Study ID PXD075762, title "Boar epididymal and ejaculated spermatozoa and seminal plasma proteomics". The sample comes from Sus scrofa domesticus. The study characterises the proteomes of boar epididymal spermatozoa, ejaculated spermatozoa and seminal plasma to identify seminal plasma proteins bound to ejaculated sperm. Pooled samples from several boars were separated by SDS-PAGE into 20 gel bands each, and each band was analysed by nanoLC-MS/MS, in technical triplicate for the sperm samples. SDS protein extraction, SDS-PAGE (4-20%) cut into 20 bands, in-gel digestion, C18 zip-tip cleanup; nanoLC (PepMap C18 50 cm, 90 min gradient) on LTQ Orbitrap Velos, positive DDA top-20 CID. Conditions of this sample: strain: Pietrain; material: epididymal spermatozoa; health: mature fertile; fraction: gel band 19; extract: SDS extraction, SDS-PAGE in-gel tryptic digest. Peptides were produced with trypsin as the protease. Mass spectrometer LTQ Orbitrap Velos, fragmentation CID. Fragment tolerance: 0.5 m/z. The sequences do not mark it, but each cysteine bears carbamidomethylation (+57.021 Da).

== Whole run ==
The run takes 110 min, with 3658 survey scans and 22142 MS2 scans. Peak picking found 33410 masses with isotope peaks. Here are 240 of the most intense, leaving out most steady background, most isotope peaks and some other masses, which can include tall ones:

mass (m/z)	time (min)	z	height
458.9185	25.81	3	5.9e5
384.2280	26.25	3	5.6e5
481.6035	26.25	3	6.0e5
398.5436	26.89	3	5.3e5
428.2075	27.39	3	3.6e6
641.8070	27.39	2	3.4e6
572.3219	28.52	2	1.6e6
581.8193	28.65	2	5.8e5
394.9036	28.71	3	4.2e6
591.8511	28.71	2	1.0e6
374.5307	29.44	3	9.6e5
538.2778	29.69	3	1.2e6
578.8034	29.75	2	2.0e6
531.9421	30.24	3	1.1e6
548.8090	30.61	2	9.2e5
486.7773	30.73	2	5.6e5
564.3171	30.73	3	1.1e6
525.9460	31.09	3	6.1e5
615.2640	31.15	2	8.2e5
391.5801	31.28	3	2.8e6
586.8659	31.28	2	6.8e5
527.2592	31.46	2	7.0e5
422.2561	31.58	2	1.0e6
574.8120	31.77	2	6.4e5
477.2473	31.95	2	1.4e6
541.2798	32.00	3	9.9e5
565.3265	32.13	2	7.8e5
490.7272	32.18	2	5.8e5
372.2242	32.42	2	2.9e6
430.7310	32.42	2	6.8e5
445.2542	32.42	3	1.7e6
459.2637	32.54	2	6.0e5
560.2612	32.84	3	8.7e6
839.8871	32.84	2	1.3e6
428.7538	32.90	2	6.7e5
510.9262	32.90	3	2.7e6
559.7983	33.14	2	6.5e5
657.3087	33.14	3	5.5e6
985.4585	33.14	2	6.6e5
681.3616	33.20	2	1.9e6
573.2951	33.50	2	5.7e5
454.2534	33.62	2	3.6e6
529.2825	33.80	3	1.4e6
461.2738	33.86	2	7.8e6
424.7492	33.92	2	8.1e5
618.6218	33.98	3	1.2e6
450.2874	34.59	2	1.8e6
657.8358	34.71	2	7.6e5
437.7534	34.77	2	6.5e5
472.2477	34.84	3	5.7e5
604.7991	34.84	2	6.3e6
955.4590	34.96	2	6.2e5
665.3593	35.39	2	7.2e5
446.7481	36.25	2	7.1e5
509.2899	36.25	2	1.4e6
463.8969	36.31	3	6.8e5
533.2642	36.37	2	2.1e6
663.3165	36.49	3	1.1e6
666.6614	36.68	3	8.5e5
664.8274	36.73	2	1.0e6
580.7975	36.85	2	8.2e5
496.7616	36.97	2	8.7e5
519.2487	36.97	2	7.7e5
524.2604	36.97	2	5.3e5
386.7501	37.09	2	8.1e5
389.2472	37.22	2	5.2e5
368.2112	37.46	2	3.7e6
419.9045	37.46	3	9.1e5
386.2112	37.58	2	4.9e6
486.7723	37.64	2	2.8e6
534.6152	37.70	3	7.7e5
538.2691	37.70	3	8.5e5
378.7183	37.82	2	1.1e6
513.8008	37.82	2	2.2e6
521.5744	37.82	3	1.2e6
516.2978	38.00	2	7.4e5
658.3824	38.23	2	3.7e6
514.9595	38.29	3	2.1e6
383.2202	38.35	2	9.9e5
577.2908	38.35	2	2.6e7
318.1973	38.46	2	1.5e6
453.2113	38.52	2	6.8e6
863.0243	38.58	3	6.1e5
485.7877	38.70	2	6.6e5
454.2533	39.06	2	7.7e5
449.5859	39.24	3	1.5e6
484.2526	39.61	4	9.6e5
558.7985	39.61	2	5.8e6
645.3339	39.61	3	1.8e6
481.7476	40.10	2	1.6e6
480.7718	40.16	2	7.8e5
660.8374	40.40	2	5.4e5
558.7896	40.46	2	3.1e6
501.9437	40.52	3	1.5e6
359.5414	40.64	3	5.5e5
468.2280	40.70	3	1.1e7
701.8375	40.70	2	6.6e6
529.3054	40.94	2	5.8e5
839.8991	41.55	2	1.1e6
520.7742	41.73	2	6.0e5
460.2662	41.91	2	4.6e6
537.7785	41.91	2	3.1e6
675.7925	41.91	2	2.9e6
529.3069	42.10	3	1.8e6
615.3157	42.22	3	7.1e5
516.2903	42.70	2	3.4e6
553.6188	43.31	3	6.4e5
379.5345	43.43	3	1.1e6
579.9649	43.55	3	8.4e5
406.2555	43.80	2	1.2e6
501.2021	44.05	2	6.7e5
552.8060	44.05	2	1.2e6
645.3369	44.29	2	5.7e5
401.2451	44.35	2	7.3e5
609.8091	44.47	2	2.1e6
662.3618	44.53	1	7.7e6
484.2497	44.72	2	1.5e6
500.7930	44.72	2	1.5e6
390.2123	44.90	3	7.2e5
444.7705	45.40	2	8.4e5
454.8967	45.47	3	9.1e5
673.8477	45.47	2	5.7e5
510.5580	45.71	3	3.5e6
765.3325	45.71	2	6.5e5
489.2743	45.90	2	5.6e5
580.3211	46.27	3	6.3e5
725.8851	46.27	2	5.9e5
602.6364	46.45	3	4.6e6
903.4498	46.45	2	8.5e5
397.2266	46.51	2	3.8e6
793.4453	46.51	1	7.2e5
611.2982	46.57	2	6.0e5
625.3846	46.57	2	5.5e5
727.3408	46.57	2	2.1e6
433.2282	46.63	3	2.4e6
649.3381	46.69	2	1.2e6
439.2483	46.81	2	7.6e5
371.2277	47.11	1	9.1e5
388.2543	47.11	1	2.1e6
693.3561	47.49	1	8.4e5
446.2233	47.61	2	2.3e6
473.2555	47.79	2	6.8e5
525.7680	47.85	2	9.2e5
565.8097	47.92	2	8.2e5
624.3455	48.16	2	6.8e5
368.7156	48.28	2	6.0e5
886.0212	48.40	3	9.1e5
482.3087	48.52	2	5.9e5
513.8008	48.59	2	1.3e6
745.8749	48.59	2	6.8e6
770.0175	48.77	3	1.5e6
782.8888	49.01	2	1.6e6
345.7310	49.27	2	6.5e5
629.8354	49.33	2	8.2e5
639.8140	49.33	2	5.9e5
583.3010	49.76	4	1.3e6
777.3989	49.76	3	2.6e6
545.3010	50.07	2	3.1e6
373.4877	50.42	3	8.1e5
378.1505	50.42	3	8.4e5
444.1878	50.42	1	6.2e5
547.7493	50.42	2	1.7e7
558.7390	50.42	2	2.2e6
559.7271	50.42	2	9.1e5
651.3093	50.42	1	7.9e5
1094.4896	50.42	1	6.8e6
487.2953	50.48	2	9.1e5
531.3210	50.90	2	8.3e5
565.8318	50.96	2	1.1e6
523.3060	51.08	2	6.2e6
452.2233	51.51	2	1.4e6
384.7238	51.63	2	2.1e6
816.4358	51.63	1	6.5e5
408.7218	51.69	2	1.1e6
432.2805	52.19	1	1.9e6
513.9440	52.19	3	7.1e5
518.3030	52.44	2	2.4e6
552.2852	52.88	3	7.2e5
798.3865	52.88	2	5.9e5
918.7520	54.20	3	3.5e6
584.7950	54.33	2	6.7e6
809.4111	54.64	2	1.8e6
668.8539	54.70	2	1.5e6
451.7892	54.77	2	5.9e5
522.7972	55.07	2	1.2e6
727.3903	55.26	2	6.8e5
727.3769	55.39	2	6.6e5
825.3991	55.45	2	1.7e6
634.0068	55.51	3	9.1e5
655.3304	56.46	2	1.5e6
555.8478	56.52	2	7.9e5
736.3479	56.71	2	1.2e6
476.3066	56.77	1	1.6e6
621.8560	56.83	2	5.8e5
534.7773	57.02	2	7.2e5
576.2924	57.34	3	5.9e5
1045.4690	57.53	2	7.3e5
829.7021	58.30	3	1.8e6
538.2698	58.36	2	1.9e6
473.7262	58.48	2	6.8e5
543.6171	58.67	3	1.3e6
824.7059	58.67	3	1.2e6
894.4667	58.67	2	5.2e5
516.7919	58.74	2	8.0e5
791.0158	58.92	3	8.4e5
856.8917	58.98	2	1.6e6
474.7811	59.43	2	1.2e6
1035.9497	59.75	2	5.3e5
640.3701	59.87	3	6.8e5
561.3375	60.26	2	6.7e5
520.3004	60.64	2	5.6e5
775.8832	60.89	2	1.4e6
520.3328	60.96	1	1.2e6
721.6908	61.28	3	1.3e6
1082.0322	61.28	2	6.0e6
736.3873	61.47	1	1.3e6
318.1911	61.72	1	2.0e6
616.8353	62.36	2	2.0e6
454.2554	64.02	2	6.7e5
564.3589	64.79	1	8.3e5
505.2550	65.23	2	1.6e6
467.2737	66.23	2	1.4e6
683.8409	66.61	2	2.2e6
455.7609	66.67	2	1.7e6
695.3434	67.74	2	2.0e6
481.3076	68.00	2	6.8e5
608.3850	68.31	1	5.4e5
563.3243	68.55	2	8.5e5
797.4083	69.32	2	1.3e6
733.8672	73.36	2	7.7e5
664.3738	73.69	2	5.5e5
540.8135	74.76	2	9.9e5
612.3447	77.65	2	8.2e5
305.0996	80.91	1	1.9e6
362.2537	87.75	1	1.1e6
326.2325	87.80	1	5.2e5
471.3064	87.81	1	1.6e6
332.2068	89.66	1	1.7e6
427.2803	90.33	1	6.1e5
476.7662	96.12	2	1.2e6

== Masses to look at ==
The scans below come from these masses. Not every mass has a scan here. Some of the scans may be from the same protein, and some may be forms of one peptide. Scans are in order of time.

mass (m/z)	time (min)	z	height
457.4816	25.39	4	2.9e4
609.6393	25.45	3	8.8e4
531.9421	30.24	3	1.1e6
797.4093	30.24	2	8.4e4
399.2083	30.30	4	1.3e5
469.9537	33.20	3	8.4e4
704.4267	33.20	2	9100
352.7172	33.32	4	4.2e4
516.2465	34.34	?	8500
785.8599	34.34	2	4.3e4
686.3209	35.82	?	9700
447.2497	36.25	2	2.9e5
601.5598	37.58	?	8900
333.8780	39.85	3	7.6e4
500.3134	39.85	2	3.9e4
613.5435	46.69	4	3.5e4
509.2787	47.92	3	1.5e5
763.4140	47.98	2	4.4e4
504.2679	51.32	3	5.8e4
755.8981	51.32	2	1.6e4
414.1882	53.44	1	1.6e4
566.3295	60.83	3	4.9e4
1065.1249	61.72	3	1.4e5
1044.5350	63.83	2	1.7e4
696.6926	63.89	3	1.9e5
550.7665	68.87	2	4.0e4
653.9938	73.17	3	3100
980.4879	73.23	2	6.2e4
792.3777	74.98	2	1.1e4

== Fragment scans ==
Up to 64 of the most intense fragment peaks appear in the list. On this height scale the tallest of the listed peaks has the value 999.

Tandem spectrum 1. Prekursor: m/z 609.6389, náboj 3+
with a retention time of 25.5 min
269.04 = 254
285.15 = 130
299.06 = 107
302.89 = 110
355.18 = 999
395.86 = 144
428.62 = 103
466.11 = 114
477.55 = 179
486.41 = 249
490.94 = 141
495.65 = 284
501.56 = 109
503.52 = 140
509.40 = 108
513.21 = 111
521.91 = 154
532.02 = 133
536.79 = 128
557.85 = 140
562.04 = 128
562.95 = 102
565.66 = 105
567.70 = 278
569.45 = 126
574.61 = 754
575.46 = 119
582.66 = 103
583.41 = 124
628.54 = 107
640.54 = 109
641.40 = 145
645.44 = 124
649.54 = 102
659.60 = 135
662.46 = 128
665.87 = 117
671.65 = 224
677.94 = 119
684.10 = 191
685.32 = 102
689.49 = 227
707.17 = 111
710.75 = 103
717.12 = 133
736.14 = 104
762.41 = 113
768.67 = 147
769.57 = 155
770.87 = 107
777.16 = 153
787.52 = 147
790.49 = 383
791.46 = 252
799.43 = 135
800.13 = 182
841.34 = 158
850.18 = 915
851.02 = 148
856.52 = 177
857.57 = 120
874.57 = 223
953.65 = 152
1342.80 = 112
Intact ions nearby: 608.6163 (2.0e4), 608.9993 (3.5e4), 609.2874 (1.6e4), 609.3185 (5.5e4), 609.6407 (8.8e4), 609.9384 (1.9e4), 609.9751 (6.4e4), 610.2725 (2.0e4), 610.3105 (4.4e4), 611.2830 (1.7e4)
Best hit: KTGQAPGFSYTDANKNK (confidence 0.99)
Fragment annotation: 395.86 = y7++, 477.55 = y8++, 486.41 = b5, 503.52 = y4, 574.61 = y5, 575.46 = y5 13C, 583.41 = b6, 640.54 = b7, 671.65 = y12++, 689.49 = y6, 707.17 = y13++, 787.52 = b8, 790.49 = y7, 791.46 = y7 13C, 799.43 = y15++, 850.18 = y16++, 856.52 = b9-H2O, 857.57 = b9-H2O 13C, 874.57 = b9, 953.65 = y8

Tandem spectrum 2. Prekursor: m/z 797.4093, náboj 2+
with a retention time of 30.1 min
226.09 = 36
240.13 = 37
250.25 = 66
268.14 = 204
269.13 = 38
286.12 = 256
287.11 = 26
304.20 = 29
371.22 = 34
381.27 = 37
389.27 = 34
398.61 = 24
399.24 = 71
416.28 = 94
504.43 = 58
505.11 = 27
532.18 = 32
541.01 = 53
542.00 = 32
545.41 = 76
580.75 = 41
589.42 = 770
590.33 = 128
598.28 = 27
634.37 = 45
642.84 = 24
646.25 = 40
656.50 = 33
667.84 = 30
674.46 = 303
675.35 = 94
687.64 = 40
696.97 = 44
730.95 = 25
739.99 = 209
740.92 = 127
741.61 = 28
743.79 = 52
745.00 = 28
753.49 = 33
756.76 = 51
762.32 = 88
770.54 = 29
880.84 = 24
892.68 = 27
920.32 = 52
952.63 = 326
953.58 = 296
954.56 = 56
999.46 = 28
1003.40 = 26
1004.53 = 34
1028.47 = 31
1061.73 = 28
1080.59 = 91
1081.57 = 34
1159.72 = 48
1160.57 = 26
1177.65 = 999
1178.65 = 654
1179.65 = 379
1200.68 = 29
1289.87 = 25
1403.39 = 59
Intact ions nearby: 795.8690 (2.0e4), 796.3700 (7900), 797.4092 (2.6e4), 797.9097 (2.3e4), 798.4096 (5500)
Best hit: DSTIPKYDEEKLR (confidence 0.99)
Fragment annotation: 286.12 = b3-H2O, 304.20 = b3, 389.27 = a4, 399.24 = b4-H2O, 416.28 = y3, 541.01 = y8++, 545.41 = y4, 589.42 = y9++, 656.50 = y5-H2O, 674.46 = y5, 675.35 = y5 13C, 739.99 = y12++, 952.63 = y7, 1080.59 = y8, 1081.57 = y8 13C, 1159.72 = y9-H2O, 1177.65 = y9

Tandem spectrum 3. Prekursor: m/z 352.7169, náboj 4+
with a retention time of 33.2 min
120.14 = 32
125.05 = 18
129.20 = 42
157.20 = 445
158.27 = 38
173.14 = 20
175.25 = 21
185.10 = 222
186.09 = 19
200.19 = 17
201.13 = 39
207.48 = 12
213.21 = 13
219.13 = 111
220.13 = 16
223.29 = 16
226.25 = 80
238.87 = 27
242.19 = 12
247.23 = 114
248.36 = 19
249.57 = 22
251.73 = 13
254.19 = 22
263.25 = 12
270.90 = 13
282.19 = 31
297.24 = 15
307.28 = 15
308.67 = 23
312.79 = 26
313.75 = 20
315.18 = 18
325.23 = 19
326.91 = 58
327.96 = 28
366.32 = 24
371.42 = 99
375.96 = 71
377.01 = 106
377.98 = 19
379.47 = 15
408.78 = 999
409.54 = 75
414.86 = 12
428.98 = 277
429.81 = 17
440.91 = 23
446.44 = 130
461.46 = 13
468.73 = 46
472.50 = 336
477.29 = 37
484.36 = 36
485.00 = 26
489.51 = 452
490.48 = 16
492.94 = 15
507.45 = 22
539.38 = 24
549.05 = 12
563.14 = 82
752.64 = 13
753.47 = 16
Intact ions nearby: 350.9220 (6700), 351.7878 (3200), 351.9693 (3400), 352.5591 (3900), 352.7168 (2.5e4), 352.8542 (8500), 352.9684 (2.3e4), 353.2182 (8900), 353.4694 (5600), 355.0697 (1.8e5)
Best hit: ALVFPKPPRPGTK (confidence 0.99)
Fragment annotation: 120.14 = imm(F), 129.20 = y1-H2O, 157.20 = a2, 185.10 = b2, 219.13 = y6+++, 377.01 = y7++, 408.78 = y11+++, 440.91 = y8++, 446.44 = y12+++, 489.51 = y9++, 563.14 = y10++

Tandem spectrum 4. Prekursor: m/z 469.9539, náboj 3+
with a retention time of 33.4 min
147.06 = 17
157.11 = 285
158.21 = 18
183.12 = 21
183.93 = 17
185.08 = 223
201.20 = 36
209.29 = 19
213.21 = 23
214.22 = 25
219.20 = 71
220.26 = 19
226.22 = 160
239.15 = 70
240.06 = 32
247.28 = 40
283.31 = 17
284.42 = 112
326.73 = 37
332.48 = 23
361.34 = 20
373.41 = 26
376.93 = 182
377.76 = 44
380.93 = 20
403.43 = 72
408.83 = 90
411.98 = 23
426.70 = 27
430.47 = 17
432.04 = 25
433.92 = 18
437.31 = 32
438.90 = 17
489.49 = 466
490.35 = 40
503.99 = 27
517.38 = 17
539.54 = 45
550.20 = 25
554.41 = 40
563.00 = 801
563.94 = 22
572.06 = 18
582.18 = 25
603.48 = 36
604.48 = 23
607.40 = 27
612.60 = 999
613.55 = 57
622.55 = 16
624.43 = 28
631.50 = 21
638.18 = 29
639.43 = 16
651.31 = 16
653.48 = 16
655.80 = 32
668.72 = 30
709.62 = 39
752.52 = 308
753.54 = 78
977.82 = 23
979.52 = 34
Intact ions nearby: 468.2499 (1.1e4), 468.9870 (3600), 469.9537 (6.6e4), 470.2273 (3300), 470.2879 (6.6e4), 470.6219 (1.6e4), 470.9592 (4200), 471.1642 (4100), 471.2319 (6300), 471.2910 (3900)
Same neutral mass as scan 3, in a different charge state and at about the same time. Shared peaks include scan 3's b2, y7++, y9++, y10++ and y11+++.
Best hit: ALVFPKPPRPGTK (confidence 0.99)
Fragment annotation: 157.11 = a2, 185.08 = b2, 284.42 = b3, 376.93 = y7++, 408.83 = y11+++, 489.49 = y9++, 503.99 = b9++, 563.00 = y10++, 612.60 = y11++, 631.50 = b12++, 752.52 = y7, 977.82 = y9

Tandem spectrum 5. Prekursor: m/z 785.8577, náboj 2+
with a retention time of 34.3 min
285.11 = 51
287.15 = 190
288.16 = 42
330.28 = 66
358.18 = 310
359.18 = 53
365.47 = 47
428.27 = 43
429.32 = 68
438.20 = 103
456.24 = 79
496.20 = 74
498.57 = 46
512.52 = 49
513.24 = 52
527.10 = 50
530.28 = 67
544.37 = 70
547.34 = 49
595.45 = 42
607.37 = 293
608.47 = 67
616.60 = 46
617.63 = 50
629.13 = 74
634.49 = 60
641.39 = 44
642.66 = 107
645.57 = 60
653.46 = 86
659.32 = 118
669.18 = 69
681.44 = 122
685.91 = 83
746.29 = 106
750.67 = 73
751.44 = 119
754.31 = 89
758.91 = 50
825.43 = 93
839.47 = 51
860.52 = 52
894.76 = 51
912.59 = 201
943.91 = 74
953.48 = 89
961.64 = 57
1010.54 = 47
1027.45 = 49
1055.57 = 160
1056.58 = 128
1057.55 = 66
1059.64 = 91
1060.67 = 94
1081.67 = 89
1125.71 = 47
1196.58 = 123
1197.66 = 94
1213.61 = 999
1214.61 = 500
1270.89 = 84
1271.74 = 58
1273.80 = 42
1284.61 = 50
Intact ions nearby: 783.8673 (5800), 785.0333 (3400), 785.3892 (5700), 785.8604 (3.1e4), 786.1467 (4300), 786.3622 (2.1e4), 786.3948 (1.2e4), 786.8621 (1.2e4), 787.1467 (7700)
Best hit: TGQAPGFSYTDANKN (confidence 0.99)
Fragment annotation: 287.15 = b3, 330.28 = a4, 358.18 = b4, 359.18 = b4 13C, 428.27 = y4-H2O, 429.32 = y4-NH3, 438.20 = b5-NH3, 530.28 = y9++, 544.37 = y5-NH3, 607.37 = y11++, 641.39 = b7-H2O, 659.32 = b7, 746.29 = b8, 825.43 = y7, 912.59 = y8, 1010.54 = b10, 1059.64 = y9, 1196.58 = b12, 1197.66 = b12 13C, 1213.61 = y11, 1214.61 = y11 13C, 1284.61 = y12

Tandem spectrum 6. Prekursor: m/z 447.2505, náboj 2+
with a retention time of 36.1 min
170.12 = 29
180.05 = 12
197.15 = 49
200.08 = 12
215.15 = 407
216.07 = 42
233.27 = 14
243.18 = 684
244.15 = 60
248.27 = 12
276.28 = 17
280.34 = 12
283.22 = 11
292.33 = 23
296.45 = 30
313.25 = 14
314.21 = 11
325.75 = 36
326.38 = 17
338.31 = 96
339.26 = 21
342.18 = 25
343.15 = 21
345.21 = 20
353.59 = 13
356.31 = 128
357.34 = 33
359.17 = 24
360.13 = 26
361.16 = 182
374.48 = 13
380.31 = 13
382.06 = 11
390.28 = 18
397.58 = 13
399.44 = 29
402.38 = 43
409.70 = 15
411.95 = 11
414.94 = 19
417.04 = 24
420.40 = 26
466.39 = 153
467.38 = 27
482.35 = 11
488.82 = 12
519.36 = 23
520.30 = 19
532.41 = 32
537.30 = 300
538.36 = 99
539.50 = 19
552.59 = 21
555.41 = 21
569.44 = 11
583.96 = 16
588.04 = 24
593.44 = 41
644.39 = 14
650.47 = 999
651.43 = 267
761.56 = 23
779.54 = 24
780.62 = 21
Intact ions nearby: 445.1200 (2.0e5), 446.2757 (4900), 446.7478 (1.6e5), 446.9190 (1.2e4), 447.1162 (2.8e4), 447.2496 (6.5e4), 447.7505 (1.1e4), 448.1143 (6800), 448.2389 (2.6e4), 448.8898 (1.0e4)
Best hit: LELAQYR with an M+1 precursor (confidence 0.80) / NEIRHPK (confidence 0.15)
More than one sequence is compatible with the scan.
Fragment annotation (best match): 215.15 = a2, 243.18 = b2, 325.75 = y5++, 338.31 = y2 or b3-H2O, 356.31 = b3, 357.34 = b3 13C, 466.39 = y3, 467.38 = y3 13C, 519.36 = y4-H2O, 537.30 = y4, 555.41 = b5, 650.47 = y5, 651.43 = y5 13C, 761.56 = y6-H2O, 779.54 = y6

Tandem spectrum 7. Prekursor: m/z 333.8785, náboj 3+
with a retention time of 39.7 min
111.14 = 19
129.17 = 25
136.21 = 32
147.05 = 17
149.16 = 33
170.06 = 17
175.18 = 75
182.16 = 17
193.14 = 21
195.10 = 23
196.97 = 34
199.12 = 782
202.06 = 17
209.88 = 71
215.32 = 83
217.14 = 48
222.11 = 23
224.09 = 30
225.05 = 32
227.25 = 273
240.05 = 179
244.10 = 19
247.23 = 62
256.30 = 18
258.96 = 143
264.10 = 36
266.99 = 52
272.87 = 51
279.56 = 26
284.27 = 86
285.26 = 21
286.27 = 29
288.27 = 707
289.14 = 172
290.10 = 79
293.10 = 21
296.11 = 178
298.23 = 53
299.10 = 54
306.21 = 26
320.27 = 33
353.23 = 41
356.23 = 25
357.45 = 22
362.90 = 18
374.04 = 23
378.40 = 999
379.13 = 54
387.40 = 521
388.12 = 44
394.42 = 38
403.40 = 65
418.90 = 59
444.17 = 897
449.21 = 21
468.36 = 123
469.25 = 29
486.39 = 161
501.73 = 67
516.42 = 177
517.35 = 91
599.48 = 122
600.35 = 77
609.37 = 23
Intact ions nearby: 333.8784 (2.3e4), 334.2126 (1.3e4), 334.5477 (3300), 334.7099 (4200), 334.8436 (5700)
Best hit: LLEKLDIR (confidence 0.99)
Fragment annotation: 175.18 = y1, 199.12 = a2, 227.25 = b2, 258.96 = y4++, 288.27 = y2, 356.23 = b3, 378.40 = y6-H2O++, 387.40 = y6++, 444.17 = y7++, 516.42 = y4

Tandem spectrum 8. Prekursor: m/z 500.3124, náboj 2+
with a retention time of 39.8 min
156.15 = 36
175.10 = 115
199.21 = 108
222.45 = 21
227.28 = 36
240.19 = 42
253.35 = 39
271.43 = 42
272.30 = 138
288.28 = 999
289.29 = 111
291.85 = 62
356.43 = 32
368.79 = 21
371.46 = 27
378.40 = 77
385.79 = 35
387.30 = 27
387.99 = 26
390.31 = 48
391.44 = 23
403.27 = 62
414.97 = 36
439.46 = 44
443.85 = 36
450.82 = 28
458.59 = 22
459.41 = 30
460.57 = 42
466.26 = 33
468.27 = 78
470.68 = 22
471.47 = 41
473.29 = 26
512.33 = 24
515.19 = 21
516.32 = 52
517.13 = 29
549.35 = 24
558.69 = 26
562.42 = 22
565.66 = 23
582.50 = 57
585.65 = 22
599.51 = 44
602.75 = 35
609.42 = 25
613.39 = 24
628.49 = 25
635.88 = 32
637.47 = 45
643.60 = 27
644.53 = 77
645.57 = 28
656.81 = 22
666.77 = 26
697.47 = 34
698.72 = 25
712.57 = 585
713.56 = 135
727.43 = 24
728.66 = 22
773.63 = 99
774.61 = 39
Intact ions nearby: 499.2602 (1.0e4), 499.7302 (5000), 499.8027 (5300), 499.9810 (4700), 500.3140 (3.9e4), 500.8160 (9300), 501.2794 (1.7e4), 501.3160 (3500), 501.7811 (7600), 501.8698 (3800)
Same neutral mass as scan 7, in a different charge state and at about the same time. Recurring here: that scan's b2, b3, y1, y2 and y4.
Best hit: LLEKLDIR (confidence 0.99)
Fragment annotation: 175.10 = y1, 199.21 = a2, 227.28 = b2, 288.28 = y2, 356.43 = b3, 403.27 = y3, 516.32 = y4, 644.53 = y5, 645.57 = y5 13C, 712.57 = b6, 713.56 = b6 13C, 773.63 = y6, 774.61 = y6 13C

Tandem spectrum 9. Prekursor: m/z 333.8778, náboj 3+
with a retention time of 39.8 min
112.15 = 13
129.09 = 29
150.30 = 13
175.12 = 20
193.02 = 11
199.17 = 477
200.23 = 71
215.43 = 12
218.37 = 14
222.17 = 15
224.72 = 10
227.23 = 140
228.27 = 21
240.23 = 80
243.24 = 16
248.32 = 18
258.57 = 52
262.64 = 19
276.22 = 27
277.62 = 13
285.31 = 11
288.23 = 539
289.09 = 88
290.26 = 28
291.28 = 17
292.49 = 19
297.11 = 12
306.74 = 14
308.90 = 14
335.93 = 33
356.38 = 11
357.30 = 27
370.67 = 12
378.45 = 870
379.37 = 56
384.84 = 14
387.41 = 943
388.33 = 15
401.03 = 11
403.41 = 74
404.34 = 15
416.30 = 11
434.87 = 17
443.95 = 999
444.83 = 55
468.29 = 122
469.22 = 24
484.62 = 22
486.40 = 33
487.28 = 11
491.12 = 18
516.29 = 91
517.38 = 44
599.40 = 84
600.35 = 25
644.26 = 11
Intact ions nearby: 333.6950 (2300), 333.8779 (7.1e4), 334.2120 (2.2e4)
Same neutral mass as scan 8, at another charge and at about the same time. The peaks in common include scan 8's b2, y1, y2, y3 and y4.
Best hit: LLEKLDIR (confidence 0.99)
Fragment annotation: 175.12 = y1, 199.17 = a2, 227.23 = b2, 288.23 = y2, 378.45 = y6-H2O++, 387.41 = y6++, 403.41 = y3, 404.34 = y3 13C, 443.95 = y7++, 516.29 = y4

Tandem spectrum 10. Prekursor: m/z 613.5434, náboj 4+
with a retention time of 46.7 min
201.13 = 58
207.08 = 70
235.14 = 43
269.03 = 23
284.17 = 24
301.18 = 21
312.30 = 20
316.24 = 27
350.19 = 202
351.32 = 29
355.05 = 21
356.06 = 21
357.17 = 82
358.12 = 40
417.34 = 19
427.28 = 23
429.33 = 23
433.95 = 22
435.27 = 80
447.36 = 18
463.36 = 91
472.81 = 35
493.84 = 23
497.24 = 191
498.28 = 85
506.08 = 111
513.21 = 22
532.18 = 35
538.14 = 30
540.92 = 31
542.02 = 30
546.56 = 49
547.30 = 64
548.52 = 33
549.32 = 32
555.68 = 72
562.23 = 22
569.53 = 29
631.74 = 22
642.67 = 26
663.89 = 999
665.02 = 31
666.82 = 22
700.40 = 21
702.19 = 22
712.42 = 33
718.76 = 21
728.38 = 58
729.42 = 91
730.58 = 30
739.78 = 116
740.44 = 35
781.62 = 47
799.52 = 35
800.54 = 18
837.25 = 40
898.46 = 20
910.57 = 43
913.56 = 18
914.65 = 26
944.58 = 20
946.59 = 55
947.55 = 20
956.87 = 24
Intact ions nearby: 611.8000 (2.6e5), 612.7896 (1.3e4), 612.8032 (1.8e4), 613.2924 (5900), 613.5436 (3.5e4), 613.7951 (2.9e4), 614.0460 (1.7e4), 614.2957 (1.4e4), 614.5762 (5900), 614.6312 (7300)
Best hit: SFDIPPPPM(ox)DEKHPYYSSISK (confidence 0.75)
Fragment annotation: 235.14 = b2, 350.19 = b3, 351.32 = b3 13C, 463.36 = b4, 663.89 = y17+++, 739.78 = y19+++, 944.58 = y8, 946.59 = y16++

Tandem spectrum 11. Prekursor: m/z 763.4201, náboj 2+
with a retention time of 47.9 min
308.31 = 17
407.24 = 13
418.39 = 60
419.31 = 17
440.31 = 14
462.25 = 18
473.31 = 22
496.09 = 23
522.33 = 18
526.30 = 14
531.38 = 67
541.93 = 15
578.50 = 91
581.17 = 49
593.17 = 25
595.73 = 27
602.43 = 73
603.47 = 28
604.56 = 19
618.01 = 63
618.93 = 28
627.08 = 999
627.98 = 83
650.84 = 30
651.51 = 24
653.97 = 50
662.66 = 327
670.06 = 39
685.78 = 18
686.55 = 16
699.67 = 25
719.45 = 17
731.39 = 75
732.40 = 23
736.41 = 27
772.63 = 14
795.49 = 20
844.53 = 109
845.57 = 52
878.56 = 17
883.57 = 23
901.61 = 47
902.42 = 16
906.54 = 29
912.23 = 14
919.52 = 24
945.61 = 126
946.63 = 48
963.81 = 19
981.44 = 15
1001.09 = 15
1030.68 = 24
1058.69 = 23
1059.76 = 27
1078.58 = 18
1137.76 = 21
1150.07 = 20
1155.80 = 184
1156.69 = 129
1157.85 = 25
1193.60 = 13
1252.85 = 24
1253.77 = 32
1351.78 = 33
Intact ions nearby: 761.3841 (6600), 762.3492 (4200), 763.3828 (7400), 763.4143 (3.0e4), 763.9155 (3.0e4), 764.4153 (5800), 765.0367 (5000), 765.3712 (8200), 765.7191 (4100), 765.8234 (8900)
Best hit: SDAPPLTLEAIKDR (confidence 0.90)
Fragment annotation: 418.39 = y3, 419.31 = y3 13C, 473.31 = y8++, 531.38 = y4, 578.50 = y10++, 602.43 = y5, 603.47 = y5 13C, 627.08 = y11++, 662.66 = y12++, 731.39 = y6, 732.40 = y6 13C, 795.49 = b8, 844.53 = y7, 845.57 = y7 13C, 906.54 = b9-H2O, 945.61 = y8, 946.63 = y8 13C, 1058.69 = y9, 1137.76 = y10-H2O, 1155.80 = y10, 1156.69 = y10 13C, 1252.85 = y11, 1351.78 = b13

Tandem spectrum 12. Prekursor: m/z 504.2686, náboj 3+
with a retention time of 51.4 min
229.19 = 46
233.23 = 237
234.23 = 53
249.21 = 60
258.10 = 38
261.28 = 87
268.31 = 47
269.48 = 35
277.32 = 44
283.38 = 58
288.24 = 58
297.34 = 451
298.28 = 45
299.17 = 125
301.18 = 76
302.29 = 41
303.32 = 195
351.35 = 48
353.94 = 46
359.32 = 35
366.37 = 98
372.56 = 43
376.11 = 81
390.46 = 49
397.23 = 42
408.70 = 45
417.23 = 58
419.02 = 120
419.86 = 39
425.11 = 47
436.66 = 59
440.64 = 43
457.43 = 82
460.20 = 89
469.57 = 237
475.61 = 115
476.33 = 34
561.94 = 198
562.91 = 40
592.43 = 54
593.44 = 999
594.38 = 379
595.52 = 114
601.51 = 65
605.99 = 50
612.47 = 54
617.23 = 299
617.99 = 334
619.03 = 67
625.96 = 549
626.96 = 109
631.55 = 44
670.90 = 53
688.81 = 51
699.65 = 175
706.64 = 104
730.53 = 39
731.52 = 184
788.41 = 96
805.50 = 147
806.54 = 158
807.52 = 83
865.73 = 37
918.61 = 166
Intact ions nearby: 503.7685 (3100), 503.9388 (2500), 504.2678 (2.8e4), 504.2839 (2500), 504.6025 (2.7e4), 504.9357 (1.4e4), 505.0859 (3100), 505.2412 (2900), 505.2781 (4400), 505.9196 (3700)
Best hit: YDRTGIVLSANSSK (confidence 0.85)
Fragment annotation: 261.28 = b2-H2O, 297.34 = b5++ or y6++, 303.32 = y3-H2O, 460.20 = y9++ or b8++, 593.44 = y6, 594.38 = y6 13C, 617.23 = y12++, 805.50 = b7 or y8, 918.61 = y9 or b8

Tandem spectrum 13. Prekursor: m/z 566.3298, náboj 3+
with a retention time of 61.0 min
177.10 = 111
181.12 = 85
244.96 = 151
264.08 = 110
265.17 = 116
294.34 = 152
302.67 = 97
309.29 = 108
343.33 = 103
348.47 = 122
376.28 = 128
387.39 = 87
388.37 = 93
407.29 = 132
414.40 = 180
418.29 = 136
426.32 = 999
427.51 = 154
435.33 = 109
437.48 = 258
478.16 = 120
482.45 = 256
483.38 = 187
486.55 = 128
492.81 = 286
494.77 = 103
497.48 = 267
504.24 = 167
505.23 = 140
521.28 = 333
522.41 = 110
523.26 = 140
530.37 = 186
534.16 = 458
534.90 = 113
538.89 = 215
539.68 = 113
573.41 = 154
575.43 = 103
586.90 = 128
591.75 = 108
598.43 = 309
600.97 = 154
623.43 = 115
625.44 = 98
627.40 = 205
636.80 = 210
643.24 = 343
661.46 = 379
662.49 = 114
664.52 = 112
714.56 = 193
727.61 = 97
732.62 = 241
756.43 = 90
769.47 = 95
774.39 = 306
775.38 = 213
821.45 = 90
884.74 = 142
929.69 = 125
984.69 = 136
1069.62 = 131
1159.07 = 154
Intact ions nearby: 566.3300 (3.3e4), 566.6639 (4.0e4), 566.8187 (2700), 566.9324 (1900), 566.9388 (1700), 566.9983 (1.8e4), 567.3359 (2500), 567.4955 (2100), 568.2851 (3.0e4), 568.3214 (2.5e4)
Best hit: unassigned

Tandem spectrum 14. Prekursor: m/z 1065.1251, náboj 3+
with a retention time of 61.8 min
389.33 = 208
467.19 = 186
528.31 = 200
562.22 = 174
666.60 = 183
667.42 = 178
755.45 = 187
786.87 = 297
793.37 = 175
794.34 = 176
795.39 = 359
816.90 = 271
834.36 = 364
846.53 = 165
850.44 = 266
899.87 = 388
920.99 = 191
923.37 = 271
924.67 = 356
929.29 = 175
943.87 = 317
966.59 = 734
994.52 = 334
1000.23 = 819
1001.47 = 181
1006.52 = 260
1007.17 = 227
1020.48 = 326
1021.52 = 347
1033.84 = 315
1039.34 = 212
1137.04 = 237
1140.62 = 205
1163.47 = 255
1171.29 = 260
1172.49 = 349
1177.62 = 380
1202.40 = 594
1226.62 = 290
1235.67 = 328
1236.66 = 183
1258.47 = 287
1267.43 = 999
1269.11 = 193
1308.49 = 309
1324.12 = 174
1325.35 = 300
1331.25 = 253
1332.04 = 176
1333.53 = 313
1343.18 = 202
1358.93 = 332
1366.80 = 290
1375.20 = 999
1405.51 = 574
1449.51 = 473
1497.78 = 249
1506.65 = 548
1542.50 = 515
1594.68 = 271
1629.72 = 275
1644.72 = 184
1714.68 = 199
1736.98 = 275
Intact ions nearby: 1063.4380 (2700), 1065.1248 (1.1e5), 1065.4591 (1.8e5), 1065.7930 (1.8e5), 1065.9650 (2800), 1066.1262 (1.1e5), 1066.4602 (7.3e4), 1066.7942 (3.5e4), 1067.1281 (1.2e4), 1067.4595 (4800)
Best hit: unidentified

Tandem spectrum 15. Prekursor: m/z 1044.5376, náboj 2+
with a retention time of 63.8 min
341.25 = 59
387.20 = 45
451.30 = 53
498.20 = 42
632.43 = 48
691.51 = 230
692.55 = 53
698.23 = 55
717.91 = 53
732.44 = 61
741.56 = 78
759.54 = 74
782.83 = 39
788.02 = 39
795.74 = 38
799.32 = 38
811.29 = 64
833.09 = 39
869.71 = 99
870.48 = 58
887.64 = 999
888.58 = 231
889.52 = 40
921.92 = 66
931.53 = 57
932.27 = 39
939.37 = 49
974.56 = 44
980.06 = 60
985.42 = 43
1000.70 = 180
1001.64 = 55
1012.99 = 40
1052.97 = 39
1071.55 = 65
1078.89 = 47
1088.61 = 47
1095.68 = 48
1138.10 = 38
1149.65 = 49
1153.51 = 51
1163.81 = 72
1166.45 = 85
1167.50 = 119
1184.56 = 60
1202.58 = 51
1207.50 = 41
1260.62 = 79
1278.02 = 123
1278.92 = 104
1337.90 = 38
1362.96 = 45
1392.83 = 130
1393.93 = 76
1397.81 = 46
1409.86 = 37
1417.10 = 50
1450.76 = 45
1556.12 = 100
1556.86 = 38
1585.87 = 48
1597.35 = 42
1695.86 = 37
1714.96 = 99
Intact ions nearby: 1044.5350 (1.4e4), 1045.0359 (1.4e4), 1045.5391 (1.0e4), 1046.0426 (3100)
Best hit: INFGTYDNYIPVSELSKK (confidence 0.90)
Fragment annotation: 691.51 = y6, 692.55 = y6 13C, 869.71 = y8-H2O, 887.64 = y8, 888.58 = y8 13C, 1000.70 = y9, 1001.64 = y9 13C, 1071.55 = b9-NH3, 1088.61 = b9, 1163.81 = y10, 1184.56 = b10-NH3, 1392.83 = y12, 1393.93 = y12 13C, 1397.81 = b12, 1585.87 = a14

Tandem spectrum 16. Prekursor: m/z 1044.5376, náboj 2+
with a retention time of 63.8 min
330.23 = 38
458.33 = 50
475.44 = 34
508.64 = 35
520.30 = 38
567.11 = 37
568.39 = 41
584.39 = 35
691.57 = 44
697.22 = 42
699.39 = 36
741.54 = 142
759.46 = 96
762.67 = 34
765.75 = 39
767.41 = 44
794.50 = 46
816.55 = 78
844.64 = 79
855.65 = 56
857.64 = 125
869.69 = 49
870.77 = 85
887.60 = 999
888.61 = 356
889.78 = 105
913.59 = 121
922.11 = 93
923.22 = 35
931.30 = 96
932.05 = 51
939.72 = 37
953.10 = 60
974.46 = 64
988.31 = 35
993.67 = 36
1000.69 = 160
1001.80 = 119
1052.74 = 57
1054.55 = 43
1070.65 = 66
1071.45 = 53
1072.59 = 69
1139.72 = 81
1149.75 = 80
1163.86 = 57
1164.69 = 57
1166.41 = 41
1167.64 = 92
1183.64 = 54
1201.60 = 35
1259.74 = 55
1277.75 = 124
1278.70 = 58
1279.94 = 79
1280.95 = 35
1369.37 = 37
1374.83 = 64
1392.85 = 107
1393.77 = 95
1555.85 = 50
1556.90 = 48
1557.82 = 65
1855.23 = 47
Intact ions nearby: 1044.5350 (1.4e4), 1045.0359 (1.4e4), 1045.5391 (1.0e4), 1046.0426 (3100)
The same precursor as scan 15 and at about the same time. The peaks in common include scan 15's y6, y8, y9, y10 and y12.
Best hit: INFGTYDNYIPVSELSKK (confidence 0.99)
Fragment annotation: 458.33 = y4-NH3, 475.44 = y4, 691.57 = y6, 697.22 = y12++, 794.50 = b7-NH3, 857.64 = y15++, 869.69 = y8-H2O, 887.60 = y8, 888.61 = y8 13C, 922.11 = y16-H2O++, 931.30 = y16++, 988.31 = y17++, 1000.69 = y9, 1001.80 = y9 13C, 1070.65 = b9-H2O, 1163.86 = y10, 1183.64 = b10-H2O, 1201.60 = b10, 1259.74 = y11-H2O, 1277.75 = y11, 1278.70 = y11 13C, 1374.83 = y12-H2O, 1392.85 = y12, 1393.77 = y12 13C, 1555.85 = y13, 1556.90 = y13 13C

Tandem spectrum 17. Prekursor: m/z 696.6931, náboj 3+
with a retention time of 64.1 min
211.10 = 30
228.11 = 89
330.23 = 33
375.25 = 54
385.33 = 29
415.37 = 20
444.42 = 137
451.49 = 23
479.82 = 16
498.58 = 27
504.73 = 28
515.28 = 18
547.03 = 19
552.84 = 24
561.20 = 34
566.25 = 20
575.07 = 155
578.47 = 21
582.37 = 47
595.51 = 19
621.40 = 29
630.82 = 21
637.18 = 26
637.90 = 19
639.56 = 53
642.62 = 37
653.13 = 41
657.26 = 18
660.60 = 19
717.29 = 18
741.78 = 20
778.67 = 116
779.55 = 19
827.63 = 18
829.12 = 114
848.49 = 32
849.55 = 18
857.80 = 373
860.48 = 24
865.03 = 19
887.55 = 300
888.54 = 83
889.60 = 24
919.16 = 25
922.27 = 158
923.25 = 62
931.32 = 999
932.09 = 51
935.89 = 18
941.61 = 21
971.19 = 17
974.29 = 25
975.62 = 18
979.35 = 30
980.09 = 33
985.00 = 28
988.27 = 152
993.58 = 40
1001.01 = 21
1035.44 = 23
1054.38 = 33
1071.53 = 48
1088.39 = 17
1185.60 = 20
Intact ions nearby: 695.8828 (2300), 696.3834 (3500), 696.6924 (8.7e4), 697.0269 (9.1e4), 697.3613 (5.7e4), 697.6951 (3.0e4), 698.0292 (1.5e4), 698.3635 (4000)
Same neutral mass as scan 16, at another charge and at about the same time. The peaks in common include scan 16's y8, y15++, y16++ and y17++.
Best hit: INFGTYDNYIPVSELSKK (confidence 0.99)
Fragment annotation: 211.10 = b2-NH3, 228.11 = b2, 375.25 = b3, 444.42 = y8++, 582.37 = y10++, 639.56 = y11++, 778.67 = y13++, 829.12 = y14++, 857.80 = y15++, 887.55 = y8, 888.54 = y8 13C, 922.27 = y16-H2O++, 931.32 = y16++, 988.27 = y17++

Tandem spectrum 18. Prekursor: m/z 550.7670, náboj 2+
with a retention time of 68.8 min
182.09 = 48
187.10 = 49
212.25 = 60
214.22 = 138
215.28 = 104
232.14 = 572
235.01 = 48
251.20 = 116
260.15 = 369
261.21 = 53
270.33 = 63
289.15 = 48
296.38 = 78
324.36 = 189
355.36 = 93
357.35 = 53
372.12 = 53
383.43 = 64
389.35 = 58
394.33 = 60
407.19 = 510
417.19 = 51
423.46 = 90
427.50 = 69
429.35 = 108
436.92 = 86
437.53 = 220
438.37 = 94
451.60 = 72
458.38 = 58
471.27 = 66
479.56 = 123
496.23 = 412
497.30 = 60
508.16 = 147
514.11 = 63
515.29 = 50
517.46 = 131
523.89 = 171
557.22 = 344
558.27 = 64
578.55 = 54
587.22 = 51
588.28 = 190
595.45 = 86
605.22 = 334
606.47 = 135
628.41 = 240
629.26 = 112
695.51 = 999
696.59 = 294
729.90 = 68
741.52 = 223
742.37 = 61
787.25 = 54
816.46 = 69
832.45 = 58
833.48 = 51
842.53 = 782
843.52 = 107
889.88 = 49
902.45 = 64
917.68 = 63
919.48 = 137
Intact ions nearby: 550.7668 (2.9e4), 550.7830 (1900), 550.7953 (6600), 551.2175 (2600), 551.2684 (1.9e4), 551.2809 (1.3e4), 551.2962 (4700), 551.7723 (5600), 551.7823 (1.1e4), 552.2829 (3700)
Best hit: LDQTFNISY (confidence 0.90)
Fragment annotation: 182.09 = y1, 357.35 = b3, 458.38 = b4, 496.23 = y4, 497.30 = y4 13C, 587.22 = b5-H2O, 588.28 = b5-NH3, 605.22 = b5, 832.45 = b7, 902.45 = b8-NH3, 919.48 = b8

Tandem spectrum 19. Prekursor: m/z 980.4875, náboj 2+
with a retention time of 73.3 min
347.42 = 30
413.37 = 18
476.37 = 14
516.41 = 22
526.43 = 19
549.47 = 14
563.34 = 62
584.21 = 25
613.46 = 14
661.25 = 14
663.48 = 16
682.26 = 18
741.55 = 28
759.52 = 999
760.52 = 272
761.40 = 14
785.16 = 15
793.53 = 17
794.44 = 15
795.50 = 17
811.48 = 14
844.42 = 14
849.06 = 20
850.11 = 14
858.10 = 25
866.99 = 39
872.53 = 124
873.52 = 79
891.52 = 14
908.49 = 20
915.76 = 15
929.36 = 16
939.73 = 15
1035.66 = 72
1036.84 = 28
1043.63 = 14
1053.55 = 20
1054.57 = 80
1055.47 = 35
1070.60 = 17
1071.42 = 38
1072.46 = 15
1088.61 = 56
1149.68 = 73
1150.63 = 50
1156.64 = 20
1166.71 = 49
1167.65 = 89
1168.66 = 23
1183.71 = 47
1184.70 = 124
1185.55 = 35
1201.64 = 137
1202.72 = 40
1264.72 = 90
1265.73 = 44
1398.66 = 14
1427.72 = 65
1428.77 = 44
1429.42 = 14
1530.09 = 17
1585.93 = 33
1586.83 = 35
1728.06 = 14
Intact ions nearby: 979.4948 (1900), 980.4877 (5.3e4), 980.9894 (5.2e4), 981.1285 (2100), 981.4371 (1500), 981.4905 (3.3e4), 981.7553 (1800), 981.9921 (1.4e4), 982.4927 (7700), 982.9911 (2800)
Relative to scan 15, the neutral mass is about 128.10 Da lighter. Shared peaks include scan 15's b9. Moved by the same mass: scan 15's y6 to 563.34 (y5 here), y8 to 759.52 (y7 here), y9 to 872.53 (y8 here), y10 to 1035.66 (y9 here), y12 to 1264.72 (y11 here).
Best hit: INFGTYDNYIPVSELSK (confidence 0.99)
Fragment annotation: 476.37 = y4, 516.41 = b5-NH3, 563.34 = y5, 741.55 = y7-H2O, 759.52 = y7, 760.52 = y7 13C, 811.48 = b7, 858.10 = y15-H2O++, 866.99 = y15++, 872.53 = y8, 873.52 = y8 13C, 908.49 = b8-NH3, 1035.66 = y9, 1036.84 = y9 13C, 1071.42 = b9-NH3, 1072.46 = b9-NH3 13C, 1088.61 = b9, 1149.68 = y10, 1150.63 = y10 13C, 1183.71 = b10-H2O, 1184.70 = b10-NH3, 1185.55 = b10-NH3 13C, 1201.64 = b10, 1202.72 = b10 13C, 1264.72 = y11, 1265.73 = y11 13C, 1427.72 = y12, 1428.77 = y12 13C, 1585.93 = y14, 1586.83 = y14 13C

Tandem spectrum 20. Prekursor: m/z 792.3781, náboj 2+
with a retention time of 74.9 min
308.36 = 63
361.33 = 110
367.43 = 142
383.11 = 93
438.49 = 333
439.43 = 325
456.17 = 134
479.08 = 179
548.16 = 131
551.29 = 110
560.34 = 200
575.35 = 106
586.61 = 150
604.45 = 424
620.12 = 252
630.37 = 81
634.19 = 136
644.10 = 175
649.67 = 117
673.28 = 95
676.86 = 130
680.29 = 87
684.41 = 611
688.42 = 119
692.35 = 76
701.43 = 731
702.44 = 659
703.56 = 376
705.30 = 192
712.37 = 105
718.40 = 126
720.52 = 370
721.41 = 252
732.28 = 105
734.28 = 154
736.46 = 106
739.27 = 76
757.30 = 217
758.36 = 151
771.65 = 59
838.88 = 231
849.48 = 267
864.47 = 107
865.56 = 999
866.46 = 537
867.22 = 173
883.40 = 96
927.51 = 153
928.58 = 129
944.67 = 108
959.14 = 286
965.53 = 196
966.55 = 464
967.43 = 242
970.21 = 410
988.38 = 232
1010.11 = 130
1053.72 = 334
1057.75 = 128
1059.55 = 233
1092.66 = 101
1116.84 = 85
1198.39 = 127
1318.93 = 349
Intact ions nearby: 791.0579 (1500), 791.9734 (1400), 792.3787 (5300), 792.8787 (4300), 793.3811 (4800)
Best hit: (ac)-AAGTLYTYPENWR (confidence 0.85)
Fragment annotation: 361.33 = y2, 456.17 = b5, 604.45 = y4, 692.35 = a7, 701.43 = y5, 720.52 = b7, 864.47 = y6, 865.56 = b8-H2O, 866.46 = b8-H2O 13C, 883.40 = b8, 965.53 = y7

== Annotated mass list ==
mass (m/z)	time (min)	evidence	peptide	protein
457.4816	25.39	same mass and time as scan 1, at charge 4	KTGQAPGFSYTDANKNK	CYCS
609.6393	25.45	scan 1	KTGQAPGFSYTDANKNK	CYCS
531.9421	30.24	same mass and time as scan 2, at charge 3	DSTIPKYDEEKLR	Cylicin N-terminal domain-containing protein (A0A4X1VEE8)
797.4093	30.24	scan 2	DSTIPKYDEEKLR	Cylicin N-terminal domain-containing protein (A0A4X1VEE8)
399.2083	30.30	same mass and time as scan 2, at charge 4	DSTIPKYDEEKLR	Cylicin N-terminal domain-containing protein (A0A4X1VEE8)
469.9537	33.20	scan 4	ALVFPKPPRPGTK	Cylicin N-terminal domain-containing protein (A0A4X1VEE8)
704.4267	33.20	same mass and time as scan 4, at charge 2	ALVFPKPPRPGTK	Cylicin N-terminal domain-containing protein (A0A4X1VEE8)
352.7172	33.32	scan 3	ALVFPKPPRPGTK	Cylicin N-terminal domain-containing protein (A0A4X1VEE8)
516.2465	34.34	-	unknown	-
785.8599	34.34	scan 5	TGQAPGFSYTDANKN	CYCS
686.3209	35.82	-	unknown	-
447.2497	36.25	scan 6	LELAQYR with an M+1 precursor (uncertain)	ATP5F1A, if the peptide is right
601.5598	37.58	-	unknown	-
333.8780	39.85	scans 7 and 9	LLEKLDIR	a variant or close relative of PLCZ
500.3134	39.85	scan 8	LLEKLDIR	a variant or close relative of PLCZ
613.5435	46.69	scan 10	SFDIPPPPM(ox)DEKHPYYSSISK (uncertain)	PGAM2, if the peptide is right
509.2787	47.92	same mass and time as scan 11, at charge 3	SDAPPLTLEAIKDR	Acyl carrier protein (A0A8D1WW27)
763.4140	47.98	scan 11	SDAPPLTLEAIKDR	Acyl carrier protein (A0A8D1WW27)
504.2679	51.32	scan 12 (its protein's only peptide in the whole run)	YDRTGIVLSANSSK	GPN-loop GTPase (A0A8D1WH66) (rests on one peptide)
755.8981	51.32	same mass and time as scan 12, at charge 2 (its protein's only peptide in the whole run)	YDRTGIVLSANSSK	GPN-loop GTPase (A0A8D1WH66) (rests on one peptide)
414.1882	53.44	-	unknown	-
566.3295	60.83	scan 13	unknown	-
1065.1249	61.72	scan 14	unknown	-
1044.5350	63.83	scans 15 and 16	INFGTYDNYIPVSELSKK	Cylicin N-terminal domain-containing protein (A0A4X1VEE8)
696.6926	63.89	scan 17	INFGTYDNYIPVSELSKK	Cylicin N-terminal domain-containing protein (A0A4X1VEE8)
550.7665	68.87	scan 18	LDQTFNISY	NDUFB4
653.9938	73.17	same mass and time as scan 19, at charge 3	INFGTYDNYIPVSELSK	Cylicin N-terminal domain-containing protein (A0A4X1VEE8)
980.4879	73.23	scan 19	INFGTYDNYIPVSELSK	Cylicin N-terminal domain-containing protein (A0A4X1VEE8)
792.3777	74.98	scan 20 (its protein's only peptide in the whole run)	(ac)-AAGTLYTYPENWR	Elongation factor 1-gamma (A0A4X1VKK0) (rests on one peptide)

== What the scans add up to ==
- Scans 1 and 5: 2 peptides of Cytochrome c (CYCS, P62895). These scans cover residues 40-56 of its 105 residues.
- Scans 2, 3, 4, 15, 16, 17 and 19: 4 peptides of Cylicin N-terminal domain-containing protein (A0A4X1VEE8). These scans cover residues 9-26, 34-46 and 56-68 of its 439 residues.